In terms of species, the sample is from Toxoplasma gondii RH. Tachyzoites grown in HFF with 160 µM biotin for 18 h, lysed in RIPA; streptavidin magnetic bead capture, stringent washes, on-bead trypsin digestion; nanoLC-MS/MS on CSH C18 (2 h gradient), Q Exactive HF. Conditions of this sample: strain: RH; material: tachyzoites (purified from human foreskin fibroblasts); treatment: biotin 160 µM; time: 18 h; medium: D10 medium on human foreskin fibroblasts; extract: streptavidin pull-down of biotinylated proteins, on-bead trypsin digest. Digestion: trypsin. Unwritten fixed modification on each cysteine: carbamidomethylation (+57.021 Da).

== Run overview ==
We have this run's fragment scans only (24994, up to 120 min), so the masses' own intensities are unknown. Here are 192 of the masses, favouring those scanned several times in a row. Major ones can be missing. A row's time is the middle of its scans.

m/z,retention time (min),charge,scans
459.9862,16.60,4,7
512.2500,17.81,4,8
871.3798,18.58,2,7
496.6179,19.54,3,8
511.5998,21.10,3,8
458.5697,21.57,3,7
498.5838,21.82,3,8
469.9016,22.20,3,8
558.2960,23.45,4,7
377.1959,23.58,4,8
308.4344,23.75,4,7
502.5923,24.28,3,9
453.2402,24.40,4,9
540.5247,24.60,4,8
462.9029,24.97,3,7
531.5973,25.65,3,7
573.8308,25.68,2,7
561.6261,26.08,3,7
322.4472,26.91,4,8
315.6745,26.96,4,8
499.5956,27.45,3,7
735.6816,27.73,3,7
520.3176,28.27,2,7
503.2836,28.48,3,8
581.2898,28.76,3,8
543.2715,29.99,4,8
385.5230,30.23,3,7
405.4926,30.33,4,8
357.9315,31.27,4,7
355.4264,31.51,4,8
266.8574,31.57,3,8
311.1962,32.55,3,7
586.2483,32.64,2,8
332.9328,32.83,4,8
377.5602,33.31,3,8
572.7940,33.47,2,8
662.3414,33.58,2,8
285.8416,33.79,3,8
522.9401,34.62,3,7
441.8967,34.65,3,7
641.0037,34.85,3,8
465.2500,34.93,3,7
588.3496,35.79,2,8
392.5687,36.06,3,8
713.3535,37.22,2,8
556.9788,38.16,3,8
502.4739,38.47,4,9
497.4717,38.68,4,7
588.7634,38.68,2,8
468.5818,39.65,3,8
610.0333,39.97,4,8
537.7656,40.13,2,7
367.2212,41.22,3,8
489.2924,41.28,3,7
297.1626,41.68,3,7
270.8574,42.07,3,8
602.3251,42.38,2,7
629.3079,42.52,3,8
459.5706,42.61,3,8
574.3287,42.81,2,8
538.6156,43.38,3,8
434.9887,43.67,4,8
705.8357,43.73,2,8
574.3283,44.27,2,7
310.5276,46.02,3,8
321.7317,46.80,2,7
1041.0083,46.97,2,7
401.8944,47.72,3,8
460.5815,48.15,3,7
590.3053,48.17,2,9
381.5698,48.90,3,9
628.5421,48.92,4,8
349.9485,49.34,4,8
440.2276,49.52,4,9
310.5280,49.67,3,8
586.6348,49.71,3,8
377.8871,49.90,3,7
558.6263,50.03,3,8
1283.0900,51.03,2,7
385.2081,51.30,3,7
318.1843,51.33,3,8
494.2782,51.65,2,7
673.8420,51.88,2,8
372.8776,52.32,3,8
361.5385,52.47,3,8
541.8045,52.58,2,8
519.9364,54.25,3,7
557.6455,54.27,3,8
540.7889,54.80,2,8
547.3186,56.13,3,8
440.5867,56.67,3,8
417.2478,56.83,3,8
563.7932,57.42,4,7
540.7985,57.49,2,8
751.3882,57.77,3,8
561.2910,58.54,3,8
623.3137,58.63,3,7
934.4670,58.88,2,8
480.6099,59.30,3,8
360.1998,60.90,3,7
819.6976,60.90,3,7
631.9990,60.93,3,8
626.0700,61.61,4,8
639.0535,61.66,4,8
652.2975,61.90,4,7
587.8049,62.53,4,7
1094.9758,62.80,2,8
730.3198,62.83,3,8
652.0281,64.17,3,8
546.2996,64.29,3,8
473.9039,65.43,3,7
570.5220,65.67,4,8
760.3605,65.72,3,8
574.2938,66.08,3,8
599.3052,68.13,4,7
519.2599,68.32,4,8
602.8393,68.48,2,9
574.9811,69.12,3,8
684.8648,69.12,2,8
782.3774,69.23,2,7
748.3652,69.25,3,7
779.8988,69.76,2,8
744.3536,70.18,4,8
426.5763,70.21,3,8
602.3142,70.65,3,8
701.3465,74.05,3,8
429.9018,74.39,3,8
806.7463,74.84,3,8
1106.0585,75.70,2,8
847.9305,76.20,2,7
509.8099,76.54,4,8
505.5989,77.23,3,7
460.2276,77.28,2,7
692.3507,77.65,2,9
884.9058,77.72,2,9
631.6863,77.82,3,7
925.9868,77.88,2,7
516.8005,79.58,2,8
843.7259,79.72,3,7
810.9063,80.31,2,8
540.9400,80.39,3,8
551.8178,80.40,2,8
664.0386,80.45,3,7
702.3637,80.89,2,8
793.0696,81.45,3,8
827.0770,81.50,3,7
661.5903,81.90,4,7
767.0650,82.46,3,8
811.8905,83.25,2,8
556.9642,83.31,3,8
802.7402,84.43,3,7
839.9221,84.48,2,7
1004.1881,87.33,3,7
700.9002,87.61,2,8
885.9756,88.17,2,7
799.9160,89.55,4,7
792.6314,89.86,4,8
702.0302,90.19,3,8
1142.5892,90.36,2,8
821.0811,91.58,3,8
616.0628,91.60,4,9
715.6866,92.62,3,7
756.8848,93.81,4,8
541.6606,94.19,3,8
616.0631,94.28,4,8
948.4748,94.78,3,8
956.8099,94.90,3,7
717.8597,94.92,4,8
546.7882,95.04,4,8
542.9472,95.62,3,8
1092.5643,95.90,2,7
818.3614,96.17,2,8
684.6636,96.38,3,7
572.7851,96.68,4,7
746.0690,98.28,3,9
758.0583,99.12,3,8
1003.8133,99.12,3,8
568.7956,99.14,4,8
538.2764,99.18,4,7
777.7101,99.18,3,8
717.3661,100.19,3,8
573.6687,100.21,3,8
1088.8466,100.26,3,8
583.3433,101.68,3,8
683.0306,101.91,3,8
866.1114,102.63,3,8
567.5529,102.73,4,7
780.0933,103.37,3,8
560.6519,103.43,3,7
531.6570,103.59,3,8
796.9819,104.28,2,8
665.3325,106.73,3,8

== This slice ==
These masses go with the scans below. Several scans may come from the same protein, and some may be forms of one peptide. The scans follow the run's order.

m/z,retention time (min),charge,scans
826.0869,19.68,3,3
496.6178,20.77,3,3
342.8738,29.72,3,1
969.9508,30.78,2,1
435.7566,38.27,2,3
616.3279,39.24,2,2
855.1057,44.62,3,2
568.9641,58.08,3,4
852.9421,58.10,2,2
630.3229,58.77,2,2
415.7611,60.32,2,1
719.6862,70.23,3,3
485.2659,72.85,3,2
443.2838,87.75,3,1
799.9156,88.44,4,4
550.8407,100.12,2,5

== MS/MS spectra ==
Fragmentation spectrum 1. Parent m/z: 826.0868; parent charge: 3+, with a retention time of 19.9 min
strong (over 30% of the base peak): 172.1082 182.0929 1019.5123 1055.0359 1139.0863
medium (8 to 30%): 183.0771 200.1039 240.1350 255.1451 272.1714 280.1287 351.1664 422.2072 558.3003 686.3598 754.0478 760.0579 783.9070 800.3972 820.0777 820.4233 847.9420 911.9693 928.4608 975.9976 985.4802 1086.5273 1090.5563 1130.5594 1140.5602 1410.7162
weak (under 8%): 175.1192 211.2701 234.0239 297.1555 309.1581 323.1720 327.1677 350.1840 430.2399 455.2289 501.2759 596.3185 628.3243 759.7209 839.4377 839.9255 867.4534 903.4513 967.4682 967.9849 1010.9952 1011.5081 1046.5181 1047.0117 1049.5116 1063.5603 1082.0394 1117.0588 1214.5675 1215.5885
Leading candidate: QAPAASQQQRPVQTGGANQGAGTPR (confidence 0.99)
Ions assigned: y23²⁺ = 1139.09, b2-H2O = 182.09, y20²⁺ = 1019.51, a2 = 172.11, y21²⁺ = 1055.04, b3-NH3 = 280.13, b4-NH3 = 351.17, y11 = 985.48, y6 = 558.30, int(APA) = 240.14, prec-NH3³⁺ = 820.42, y22²⁺ = 1090.56, y18²⁺ = 911.97, y12 = 1086.53, b2 = 200.10, y23³⁺ iso1 = 760.06, y8 = 800.40, y17²⁺ = 847.94, y15 = 1410.72, y19²⁺ = 976.00, y2-NH3 = 255.15, y2 = 272.17, y16²⁺ = 783.91, y10 = 928.46, y23-NH3²⁺ = 1130.56, y7 = 686.36, prec-H2O³⁺ = 820.08, b2-NH3 = 183.08, b5-NH3 = 422.21, y11-H2O = 967.47, y4 = 430.24, y23³⁺ = 759.72, y17-NH3²⁺ = 839.44, y21-NH3²⁺ iso1 = 1047.01, y13 = 1214.57, b3 = 297.16, y1 = 175.12, y21-NH3²⁺ = 1046.52, int(PAAS) = 327.17, b10-NH3 = 1049.51, int(PAASQ) = 455.23, y22-NH3²⁺ = 1082.04, y5 = 501.28, y18-NH3²⁺ = 903.45, y20-NH3²⁺ = 1011.00, b4-H2O = 350.18

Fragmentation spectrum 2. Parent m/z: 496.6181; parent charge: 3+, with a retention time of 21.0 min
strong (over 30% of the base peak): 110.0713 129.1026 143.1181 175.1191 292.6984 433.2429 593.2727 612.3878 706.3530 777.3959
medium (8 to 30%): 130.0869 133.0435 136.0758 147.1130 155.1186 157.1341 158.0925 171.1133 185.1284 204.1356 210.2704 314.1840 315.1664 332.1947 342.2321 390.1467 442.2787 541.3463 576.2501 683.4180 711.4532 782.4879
Leading candidate: KKNAVAVALCTQGK (confidence 0.99)
Ions assigned: b2²⁺ = 129.10, y5 = 593.27, y7 = 777.40, y6 = 706.35, b6 = 612.39, int(AV-CO) = 143.12, y4 = 433.24, int(AV) = 171.11, y2 = 204.14, int(AL-CO) = 157.13, immonium C(cam) = 133.04, y3 = 332.19, y3-NH3 = 315.17, y3-H2O = 314.18, b7 = 711.45, b5 = 541.35, y1 = 147.11, y1-NH3 = 130.09, b8 = 782.49, y5-NH3 = 576.25, int(CTQ) = 390.15, int(AL) = 185.13, b4 = 442.28

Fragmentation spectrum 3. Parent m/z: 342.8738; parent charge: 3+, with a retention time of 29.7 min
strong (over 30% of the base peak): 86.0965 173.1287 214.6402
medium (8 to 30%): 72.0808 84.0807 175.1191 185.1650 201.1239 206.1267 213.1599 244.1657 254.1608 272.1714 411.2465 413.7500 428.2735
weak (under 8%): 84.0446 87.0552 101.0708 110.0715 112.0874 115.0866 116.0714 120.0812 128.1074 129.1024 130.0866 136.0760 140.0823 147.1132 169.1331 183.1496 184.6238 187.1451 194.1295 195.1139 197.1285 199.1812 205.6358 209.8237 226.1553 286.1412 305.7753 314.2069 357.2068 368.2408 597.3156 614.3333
Leading candidate: SLIVADPRR (confidence 0.99)
Ions assigned: immonium L/I = 86.10, a2 = 173.13, y3²⁺ = 214.64, y1 = 175.12, immonium V = 72.08, b2 = 201.12, int(IV-CO) = 185.17, y3 = 428.27, int(PR) = 254.16, y7²⁺ = 413.75, y3-NH3 = 411.25, y3-NH3²⁺ = 206.13, int(IV) = 213.16, y6²⁺ = 357.21, immonium R-NH3 = 112.09, b3 = 314.21, y5 = 614.33, y5-NH3 = 597.32, int(VAD) = 286.14

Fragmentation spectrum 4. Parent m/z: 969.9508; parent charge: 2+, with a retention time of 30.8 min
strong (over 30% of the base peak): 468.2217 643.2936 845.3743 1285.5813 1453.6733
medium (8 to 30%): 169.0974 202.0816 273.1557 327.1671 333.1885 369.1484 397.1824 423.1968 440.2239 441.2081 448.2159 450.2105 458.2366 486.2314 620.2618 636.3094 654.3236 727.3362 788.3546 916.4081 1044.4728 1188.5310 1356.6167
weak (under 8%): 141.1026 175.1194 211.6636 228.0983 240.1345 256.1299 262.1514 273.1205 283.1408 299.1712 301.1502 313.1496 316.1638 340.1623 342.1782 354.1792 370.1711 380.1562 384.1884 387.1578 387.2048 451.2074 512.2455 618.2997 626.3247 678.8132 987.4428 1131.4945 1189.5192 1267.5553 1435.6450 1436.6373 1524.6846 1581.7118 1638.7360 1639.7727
Leading candidate: SGGVGGAPAPGSGAAGPAGDDASR (confidence 0.99)
Ions assigned: y15 = 1285.58, y17 = 1453.67, y15²⁺ = 643.29, b7-H2O = 468.22, y9 = 845.37, y4 = 448.22, y3 = 333.19, a7 = 458.24, y10 = 916.41, y8 = 788.35, int(PGSGAA) = 441.21, y12 = 1044.47, b6-H2O = 397.18, y17²⁺ = 727.34, b9-H2O = 636.31, b7 = 486.23, int(AP) = 169.10, a4 = 273.16, b3 = 202.08, y6 = 620.26, b9 = 654.32, y14 = 1188.53, y16 = 1356.62, int(PGSGA) = 370.17, a9 = 626.32, y20 = 1638.74, y13 = 1131.49, y11 = 987.44, y1 = 175.12, y17-NH3 = 1436.64, b4-H2O = 283.14, y2 = 262.15, y17-H2O = 1435.65, int(APA) = 240.13, int(AP-CO) = 141.10, y15-H2O = 1267.56, int(GSGA) = 273.12, b4 = 301.15, int(APGS) = 313.15, b5-H2O = 340.16, y19 = 1581.71, y18 = 1524.68, y3-NH3 = 316.16, y16²⁺ = 678.81

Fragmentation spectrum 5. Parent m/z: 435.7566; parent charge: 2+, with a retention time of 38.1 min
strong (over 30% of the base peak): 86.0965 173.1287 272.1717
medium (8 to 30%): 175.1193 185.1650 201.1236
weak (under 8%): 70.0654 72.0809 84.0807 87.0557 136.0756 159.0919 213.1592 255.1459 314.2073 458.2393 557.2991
Relative to scan 3, the neutral mass is about 156.10 Da lighter. Recurring here: that scan's b2, b3 and y1. Shifted by that mass: scan 3's y3 to 272.17 (y2 here), y5 to 458.24 (y4 here).
Leading candidate: SLIVADPR (confidence 0.99)
Ions assigned: y2 = 272.17, immonium L/I = 86.10, a2 = 173.13, b2 = 201.12, int(IV-CO) = 185.17, y1 = 175.12, immonium V = 72.08, y2-NH3 = 255.15, immonium P = 70.07, int(IV) = 213.16, y4 = 458.24, b3 = 314.21, y5 = 557.30

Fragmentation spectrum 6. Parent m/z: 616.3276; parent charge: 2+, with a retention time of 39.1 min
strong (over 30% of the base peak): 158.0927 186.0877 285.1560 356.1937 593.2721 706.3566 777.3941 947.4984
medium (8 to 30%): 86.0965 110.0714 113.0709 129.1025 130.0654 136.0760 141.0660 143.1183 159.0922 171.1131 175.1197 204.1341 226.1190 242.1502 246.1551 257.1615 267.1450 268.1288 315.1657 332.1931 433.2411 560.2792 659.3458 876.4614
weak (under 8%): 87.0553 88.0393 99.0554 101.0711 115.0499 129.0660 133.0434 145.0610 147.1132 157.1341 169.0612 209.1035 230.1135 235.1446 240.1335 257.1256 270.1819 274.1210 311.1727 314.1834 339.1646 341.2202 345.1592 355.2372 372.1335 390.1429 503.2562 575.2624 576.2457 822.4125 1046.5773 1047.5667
Compared with scan 2, this peptide measures about 256.19 Da lighter. Recurring here: scan 2's y1, y2, y3, y4, y5, y6 and y7. Shifted by that mass: scan 2's b4 to 186.09 (b2 here), b5 to 285.16 (b3 here), b6 to 356.19 (b4 here).
Leading candidate: NAVAVALCTQGK (confidence 0.99)
Ions assigned: b3 = 285.16, b2 = 186.09, a2 = 158.09, y7 = 777.39, y9 = 947.50, y5 = 593.27, y6 = 706.36, b4 = 356.19, y4 = 433.24, y8 = 876.46, b3-NH3 = 268.13, int(AV) = 171.11, y1-H2O = 129.10, int(AVA) = 242.15, int(AV-CO) = 143.12, y3 = 332.19, y2 = 204.13, b3-H2O = 267.15, y3-NH3 = 315.17, immonium L/I = 86.10, a3 = 257.16, y10 = 1046.58, y3-H2O = 314.18, b4-NH3 = 339.16, a1 = 87.06, int(CTQ) = 390.14, immonium C(cam) = 133.04, int(AVAL) = 355.24, int(ALC) = 345.16, y5-NH3 = 576.25, int(LC) = 274.12, immonium Q = 101.07, b2-NH3 = 169.06, int(VAV) = 270.18, int(CTQ-H2O) = 372.13, y1 = 147.11, int(AVAV) = 341.22, y5-H2O = 575.26, int(TQ) = 230.11

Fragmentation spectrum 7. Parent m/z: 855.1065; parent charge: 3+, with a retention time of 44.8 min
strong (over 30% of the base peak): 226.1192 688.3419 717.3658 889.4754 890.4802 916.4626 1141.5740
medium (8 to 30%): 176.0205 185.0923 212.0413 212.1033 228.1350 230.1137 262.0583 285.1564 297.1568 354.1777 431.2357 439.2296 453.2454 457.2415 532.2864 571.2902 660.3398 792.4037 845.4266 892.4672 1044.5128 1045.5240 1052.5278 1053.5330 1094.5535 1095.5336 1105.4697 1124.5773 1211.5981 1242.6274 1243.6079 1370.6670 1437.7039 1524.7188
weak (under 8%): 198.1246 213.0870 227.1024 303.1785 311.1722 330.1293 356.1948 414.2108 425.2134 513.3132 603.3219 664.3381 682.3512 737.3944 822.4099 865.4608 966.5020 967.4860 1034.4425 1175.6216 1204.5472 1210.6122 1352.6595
Leading candidate: AGVQTPQAGVGAGVQTPQAQGGATQQR (confidence 0.99)
Ions assigned: y11 = 1141.57, y7 = 717.37, y9 = 916.46, int(PQ) = 226.12, y8 = 845.43, int(PQA) = 297.16, y11²⁺ = 571.29, y12 = 1242.63, y6 = 660.34, b13 = 1094.55, int(QT-H2O) = 212.10, y13 = 1370.67, int(QT) = 230.11, b5-H2O = 439.23, b5 = 457.24, int(GVQ) = 285.16, b3 = 228.14, int(PQAGV) = 453.25, b9-H2O = 792.40, int(PQAG) = 354.18, y4 = 532.29, y3 = 431.24, y22-NH3²⁺ = 1045.52, b10-NH3 = 892.47, y10 = 1044.51, y2 = 303.18, b11 = 966.50, b4 = 356.19, b14-H2O = 1175.62, b7 = 682.35, int(PQ-CO) = 198.12, b7-H2O = 664.34, y3-NH3 = 414.21, int(PQAQ) = 425.21, y13-H2O = 1352.66, y5 = 603.32

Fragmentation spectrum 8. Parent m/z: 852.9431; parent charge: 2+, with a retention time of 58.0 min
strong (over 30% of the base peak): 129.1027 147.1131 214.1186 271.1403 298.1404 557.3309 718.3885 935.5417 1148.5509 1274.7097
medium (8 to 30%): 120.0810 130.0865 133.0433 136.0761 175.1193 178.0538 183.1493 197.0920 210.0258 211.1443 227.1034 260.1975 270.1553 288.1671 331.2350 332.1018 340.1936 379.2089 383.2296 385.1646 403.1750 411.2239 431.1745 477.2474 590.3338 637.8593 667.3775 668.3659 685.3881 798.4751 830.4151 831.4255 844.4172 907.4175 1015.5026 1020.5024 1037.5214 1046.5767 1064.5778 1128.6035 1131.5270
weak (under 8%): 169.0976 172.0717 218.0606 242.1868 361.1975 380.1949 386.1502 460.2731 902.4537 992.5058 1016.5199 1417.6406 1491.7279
Leading candidate: VNGCPLEHLQPEALK (confidence 0.99)
Ions assigned: y5 = 557.33, y11 = 1274.71, b3 = 271.14, y1 = 147.11, int(PLEHLQ) = 718.39, b2 = 214.12, y1-H2O = 129.10, int(PEA) = 298.14, y8 = 935.54, b10 = 1148.55, y2 = 260.20, y3 = 331.24, y11²⁺ = 637.86, y1-NH3 = 130.09, y6-NH3 = 668.37, y7 = 798.48, int(PE) = 227.10, y9 = 1064.58, immonium C(cam) = 133.04, int(NGC) = 332.10, b8 = 907.42, int(PEAL) = 411.22, int(PLEHL) = 590.33, y6 = 685.39, b4 = 431.17, b9 = 1020.50, y9-H2O = 1046.58, int(PL-CO) = 183.15, y6-H2O = 667.38, b2-NH3 = 197.09, int(PLEH) = 477.25, a4 = 403.18, int(PL) = 211.14, int(HLQ) = 379.21, b10-NH3 = 1131.53, y2-H2O = 242.19, y4 = 460.27, a9 = 992.51, int(LEH) = 380.19, int(NG) = 172.07, int(GC) = 218.06

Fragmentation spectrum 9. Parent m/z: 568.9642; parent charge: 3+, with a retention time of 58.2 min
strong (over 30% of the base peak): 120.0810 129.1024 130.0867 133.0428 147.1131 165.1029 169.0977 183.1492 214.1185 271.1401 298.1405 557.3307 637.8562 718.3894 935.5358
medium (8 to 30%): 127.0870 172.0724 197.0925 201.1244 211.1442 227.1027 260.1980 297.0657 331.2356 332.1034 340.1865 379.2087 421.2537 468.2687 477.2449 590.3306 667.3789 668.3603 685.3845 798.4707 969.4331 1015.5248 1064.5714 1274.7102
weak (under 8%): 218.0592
The same neutral mass as scan 8, at another charge and at about the same time. Recurring here: scan 8's y3, y5, y6, y7, y8, y9, y11 and y11²⁺.
Leading candidate: VNGCPLEHLQPEALK (confidence 0.99)
Ions assigned: y1-H2O = 129.10, y5 = 557.33, b3 = 271.14, y11²⁺ = 637.86, y1 = 147.11, y1-NH3 = 130.09, int(PL-CO) = 183.15, y8 = 935.54, b2 = 214.12, immonium C(cam) = 133.04, int(PLEHLQ) = 718.39, int(PEA) = 298.14, y3 = 331.24, y2 = 260.20, b2-NH3 = 197.09, int(PL) = 211.14, y9 = 1064.57, int(PE) = 227.10, int(NG) = 172.07, y7 = 798.47, y11 = 1274.71, y6-NH3 = 668.36, int(PLE) = 340.19, int(NGC) = 332.10, y6 = 685.38, int(PLEH) = 477.24, int(PLEHL) = 590.33, y6-H2O = 667.38, int(HLQ) = 379.21, y8²⁺ = 468.27, int(GC) = 218.06

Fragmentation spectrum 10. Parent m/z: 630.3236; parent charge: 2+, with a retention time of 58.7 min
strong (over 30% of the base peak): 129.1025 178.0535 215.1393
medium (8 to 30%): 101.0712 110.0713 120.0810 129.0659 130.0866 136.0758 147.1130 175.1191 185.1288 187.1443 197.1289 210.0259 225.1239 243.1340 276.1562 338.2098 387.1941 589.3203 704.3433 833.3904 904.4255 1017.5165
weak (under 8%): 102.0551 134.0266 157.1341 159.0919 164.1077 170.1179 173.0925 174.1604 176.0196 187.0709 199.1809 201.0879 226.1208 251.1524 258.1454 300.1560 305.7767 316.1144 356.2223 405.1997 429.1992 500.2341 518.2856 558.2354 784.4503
Leading candidate: EILAEDALEEK (confidence 0.99)
Ions assigned: a2 = 215.14, y1-H2O = 129.10, b2 = 243.13, y8 = 904.43, b3-H2O = 338.21, y1 = 147.11, y7 = 833.39, y6 = 704.34, y5 = 589.32, y9 = 1017.52, int(LA) = 185.13, y3-H2O = 387.19, y2 = 276.16, b2-H2O = 225.12, y1-NH3 = 130.09, int(AE) = 201.09, y3 = 405.20, a1 = 102.06, int(LA-CO) = 157.13, y2-H2O = 258.15, y4 = 518.29, int(AED) = 316.11, int(LAED) = 429.20, int(DA) = 187.07, int(AE-CO) = 173.09, int(DAL) = 300.16, b3 = 356.22

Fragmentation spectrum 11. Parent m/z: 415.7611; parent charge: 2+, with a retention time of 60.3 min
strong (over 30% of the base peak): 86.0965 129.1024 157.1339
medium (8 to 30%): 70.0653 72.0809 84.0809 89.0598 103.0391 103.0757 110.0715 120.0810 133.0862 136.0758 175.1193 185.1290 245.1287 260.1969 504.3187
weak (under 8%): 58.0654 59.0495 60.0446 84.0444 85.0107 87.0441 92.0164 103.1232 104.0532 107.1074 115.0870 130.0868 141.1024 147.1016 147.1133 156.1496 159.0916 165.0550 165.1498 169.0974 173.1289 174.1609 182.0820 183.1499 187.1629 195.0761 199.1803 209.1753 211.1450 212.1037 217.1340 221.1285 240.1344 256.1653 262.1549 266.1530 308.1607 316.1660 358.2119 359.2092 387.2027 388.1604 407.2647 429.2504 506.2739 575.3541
Leading candidate: ALAAPFLK (confidence 0.99)
Ions assigned: immonium L/I = 86.10, a2 = 157.13, y1-H2O = 129.10, immonium P = 70.07, immonium F = 120.08, b2 = 185.13, immonium K-NH3 = 84.08, int(PF) = 245.13, y4 = 504.32, y2 = 260.20, int(PFL) = 358.21, y1 = 147.11, int(PF-CO) = 217.13, y1-NH3 = 130.09, b3 = 256.17, int(AAPF) = 387.20, int(AP) = 169.10, int(APF) = 316.17, y5 = 575.35, int(AAP) = 240.13, int(AP-CO) = 141.10, y3 = 407.26, int(APFL) = 429.25

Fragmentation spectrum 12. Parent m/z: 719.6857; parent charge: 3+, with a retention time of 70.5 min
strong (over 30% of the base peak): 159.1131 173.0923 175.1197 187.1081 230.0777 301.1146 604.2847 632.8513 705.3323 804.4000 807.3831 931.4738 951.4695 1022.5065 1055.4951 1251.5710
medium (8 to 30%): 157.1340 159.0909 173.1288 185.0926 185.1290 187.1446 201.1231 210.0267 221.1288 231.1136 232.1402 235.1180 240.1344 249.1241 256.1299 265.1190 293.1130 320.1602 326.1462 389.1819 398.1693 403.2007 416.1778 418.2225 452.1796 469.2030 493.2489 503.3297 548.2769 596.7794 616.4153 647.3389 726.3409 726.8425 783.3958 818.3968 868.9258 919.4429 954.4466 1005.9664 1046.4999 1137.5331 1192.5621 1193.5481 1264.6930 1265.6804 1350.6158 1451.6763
Leading candidate: TAFTTALTGTHTFCVTNTGR (confidence 0.99)
Ions assigned: b2 = 173.09, y9 = 1055.50, y1 = 175.12, y7 = 807.38, y8 = 954.45, y5 = 548.28, y13²⁺ iso1 = 726.84, y16²⁺ = 868.93, y10 = 1192.56, y13²⁺ = 726.34, y13 = 1451.68, y2 = 232.14, y15²⁺ = 818.40, y6 = 647.34, y17²⁺ = 919.44, y12 = 1350.62, b3 = 320.16, y10²⁺ = 596.78, b4-H2O = 403.20

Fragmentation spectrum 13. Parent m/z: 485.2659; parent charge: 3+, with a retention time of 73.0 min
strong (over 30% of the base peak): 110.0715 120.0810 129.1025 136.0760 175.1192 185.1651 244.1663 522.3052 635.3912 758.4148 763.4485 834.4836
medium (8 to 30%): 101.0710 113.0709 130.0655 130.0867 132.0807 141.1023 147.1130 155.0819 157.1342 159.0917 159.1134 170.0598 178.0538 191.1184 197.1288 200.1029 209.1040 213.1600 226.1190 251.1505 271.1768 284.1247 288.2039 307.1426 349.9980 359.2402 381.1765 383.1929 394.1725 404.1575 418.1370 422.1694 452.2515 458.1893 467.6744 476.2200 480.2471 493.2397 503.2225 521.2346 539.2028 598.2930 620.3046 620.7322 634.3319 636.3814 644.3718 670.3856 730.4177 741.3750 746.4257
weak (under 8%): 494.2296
Leading candidate: VSGGGYVAQIYAIR (confidence 0.99)
Ions assigned: immonium Y = 136.08, y4 = 522.31, y1 = 175.12, y5 = 635.39, y6 = 763.45, y7 = 834.48, y3 = 359.24, b6 = 521.23, immonium Q = 101.07, a6 = 493.24, b6-H2O = 503.22, y6-NH3 = 746.43, a2 = 159.11, y2 = 288.20, y2-NH3 = 271.18, b7 = 620.30, b3-H2O = 226.12

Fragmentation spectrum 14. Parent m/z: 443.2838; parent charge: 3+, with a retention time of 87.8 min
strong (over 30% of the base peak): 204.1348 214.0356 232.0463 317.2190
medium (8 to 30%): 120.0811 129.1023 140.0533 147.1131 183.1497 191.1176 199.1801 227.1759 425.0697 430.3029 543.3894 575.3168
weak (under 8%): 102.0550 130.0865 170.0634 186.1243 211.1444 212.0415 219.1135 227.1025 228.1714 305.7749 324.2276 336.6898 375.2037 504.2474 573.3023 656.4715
Leading candidate: VKAFEPLLLLGK (confidence 0.99)
Ions assigned: y2 = 204.13, y3 = 317.22, y1-H2O = 129.10, immonium F = 120.08, y5 = 543.39, y4 = 430.30, y1 = 147.11, b5 = 575.32, y2-H2O = 186.12, immonium E = 102.06, int(PLL) = 324.23, y6 = 656.47, y1-NH3 = 130.09, b2-NH3 = 211.14, b6²⁺ = 336.69, b2 = 228.17

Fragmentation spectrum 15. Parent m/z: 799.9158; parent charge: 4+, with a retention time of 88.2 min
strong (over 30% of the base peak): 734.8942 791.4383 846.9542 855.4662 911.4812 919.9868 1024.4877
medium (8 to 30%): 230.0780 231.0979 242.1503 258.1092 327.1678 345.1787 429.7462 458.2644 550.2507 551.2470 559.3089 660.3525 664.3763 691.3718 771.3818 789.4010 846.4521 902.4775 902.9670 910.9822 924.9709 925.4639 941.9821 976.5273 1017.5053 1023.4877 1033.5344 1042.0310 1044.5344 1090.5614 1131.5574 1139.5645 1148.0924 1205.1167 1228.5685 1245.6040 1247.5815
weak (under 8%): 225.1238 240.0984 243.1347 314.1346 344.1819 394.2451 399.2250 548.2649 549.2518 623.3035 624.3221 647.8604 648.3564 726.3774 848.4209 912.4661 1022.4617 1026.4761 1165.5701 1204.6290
Leading candidate: no peptide assigned

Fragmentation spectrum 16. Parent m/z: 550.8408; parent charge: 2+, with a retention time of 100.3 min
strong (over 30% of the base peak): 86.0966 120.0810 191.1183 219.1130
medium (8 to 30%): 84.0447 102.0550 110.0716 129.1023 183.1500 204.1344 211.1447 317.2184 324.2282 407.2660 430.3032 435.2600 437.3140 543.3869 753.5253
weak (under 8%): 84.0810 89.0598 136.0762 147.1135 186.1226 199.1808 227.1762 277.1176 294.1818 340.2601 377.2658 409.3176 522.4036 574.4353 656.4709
Relative to scan 14, this peptide measures about 227.16 Da lighter. The peaks in common include scan 14's y1, y2, y3, y4, y5 and y6.
Leading candidate: AFEPLLLLGK (confidence 0.99)
Ions assigned: a2 = 191.12, immonium F = 120.08, immonium L/I = 86.10, b2 = 219.11, int(PLL) = 324.23, y7 = 753.53, y4 = 430.30, y3 = 317.22, int(PLLL) = 437.31, y2 = 204.13, y1-H2O = 129.10, y5 = 543.39, int(PL-CO) = 183.15, immonium E = 102.06, int(PL) = 211.14, immonium E-H2O = 84.04, immonium K-NH3 = 84.08, y6 = 656.47, int(LL-CO) = 199.18, int(LL) = 227.18, y1 = 147.11, y7²⁺ = 377.27, int(FE) = 277.12, int(LLL) = 340.26, y2-H2O = 186.12

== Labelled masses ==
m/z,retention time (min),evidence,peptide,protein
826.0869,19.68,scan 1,QAPAASQQQRPVQTGGANQGAGTPR,Emp24/gp25L/p24 family protein (B6KAE3)
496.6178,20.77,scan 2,KKNAVAVALCTQGK,Ribosomal protein RPS16 (B6KC70)
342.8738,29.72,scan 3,SLIVADPRR,Ribosomal protein RPS16 (B6KC70)
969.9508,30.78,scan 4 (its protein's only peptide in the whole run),SGGVGGAPAPGSGAAGPAGDDASR,Fop carboxy-terminal duplication domain protein (B9QHN7) (rests on one peptide)
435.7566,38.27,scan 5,SLIVADPR,Ribosomal protein RPS16 (B6KC70)
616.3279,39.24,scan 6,NAVAVALCTQGK,Ribosomal protein RPS16 (B6KC70)
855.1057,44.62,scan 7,AGVQTPQAGVGAGVQTPQAQGGATQQR,Emp24/gp25L/p24 family protein (B6KAE3)
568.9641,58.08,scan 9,VNGCPLEHLQPEALK,Ribosomal protein RPS16 (B6KC70)
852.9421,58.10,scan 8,VNGCPLEHLQPEALK,Ribosomal protein RPS16 (B6KC70)
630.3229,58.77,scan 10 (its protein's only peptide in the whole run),EILAEDALEEK,"Eukaryotic translation initiation factor 4E,putative (B6K9H1) (rests on one peptide)"
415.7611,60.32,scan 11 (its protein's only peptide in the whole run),ALAAPFLK,"Importin-alpha re-exporter, putative (A0A125YW03) (rests on one peptide)"
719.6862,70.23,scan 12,TAFTTALTGTHTFCVTNTGR,Emp24/gp25L/p24 family protein (B6KKN2)
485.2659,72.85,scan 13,VSGGGYVAQIYAIR,Ribosomal protein RPS16 (B6KC70)
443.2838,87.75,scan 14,VKAFEPLLLLGK,Ribosomal protein RPS16 (B6KC70)
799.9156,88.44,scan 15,unlabelled,-
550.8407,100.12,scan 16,AFEPLLLLGK,Ribosomal protein RPS16 (B6KC70)

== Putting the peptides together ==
- Scans 1 and 7: 2 peptides of Emp24/gp25L/p24 family protein (BN1205_094830, B6KAE3). These scans cover residues 303-354 of its 601 residues.
- Scans 2, 3, 5, 6, 8, 9, 13, 14 and 16: 8 peptides of Ribosomal protein RPS16 (TGVEG_263040, B6KC70). These scans cover residues 81-94, 99-125, 137-150 and 183-191 of its 211 residues.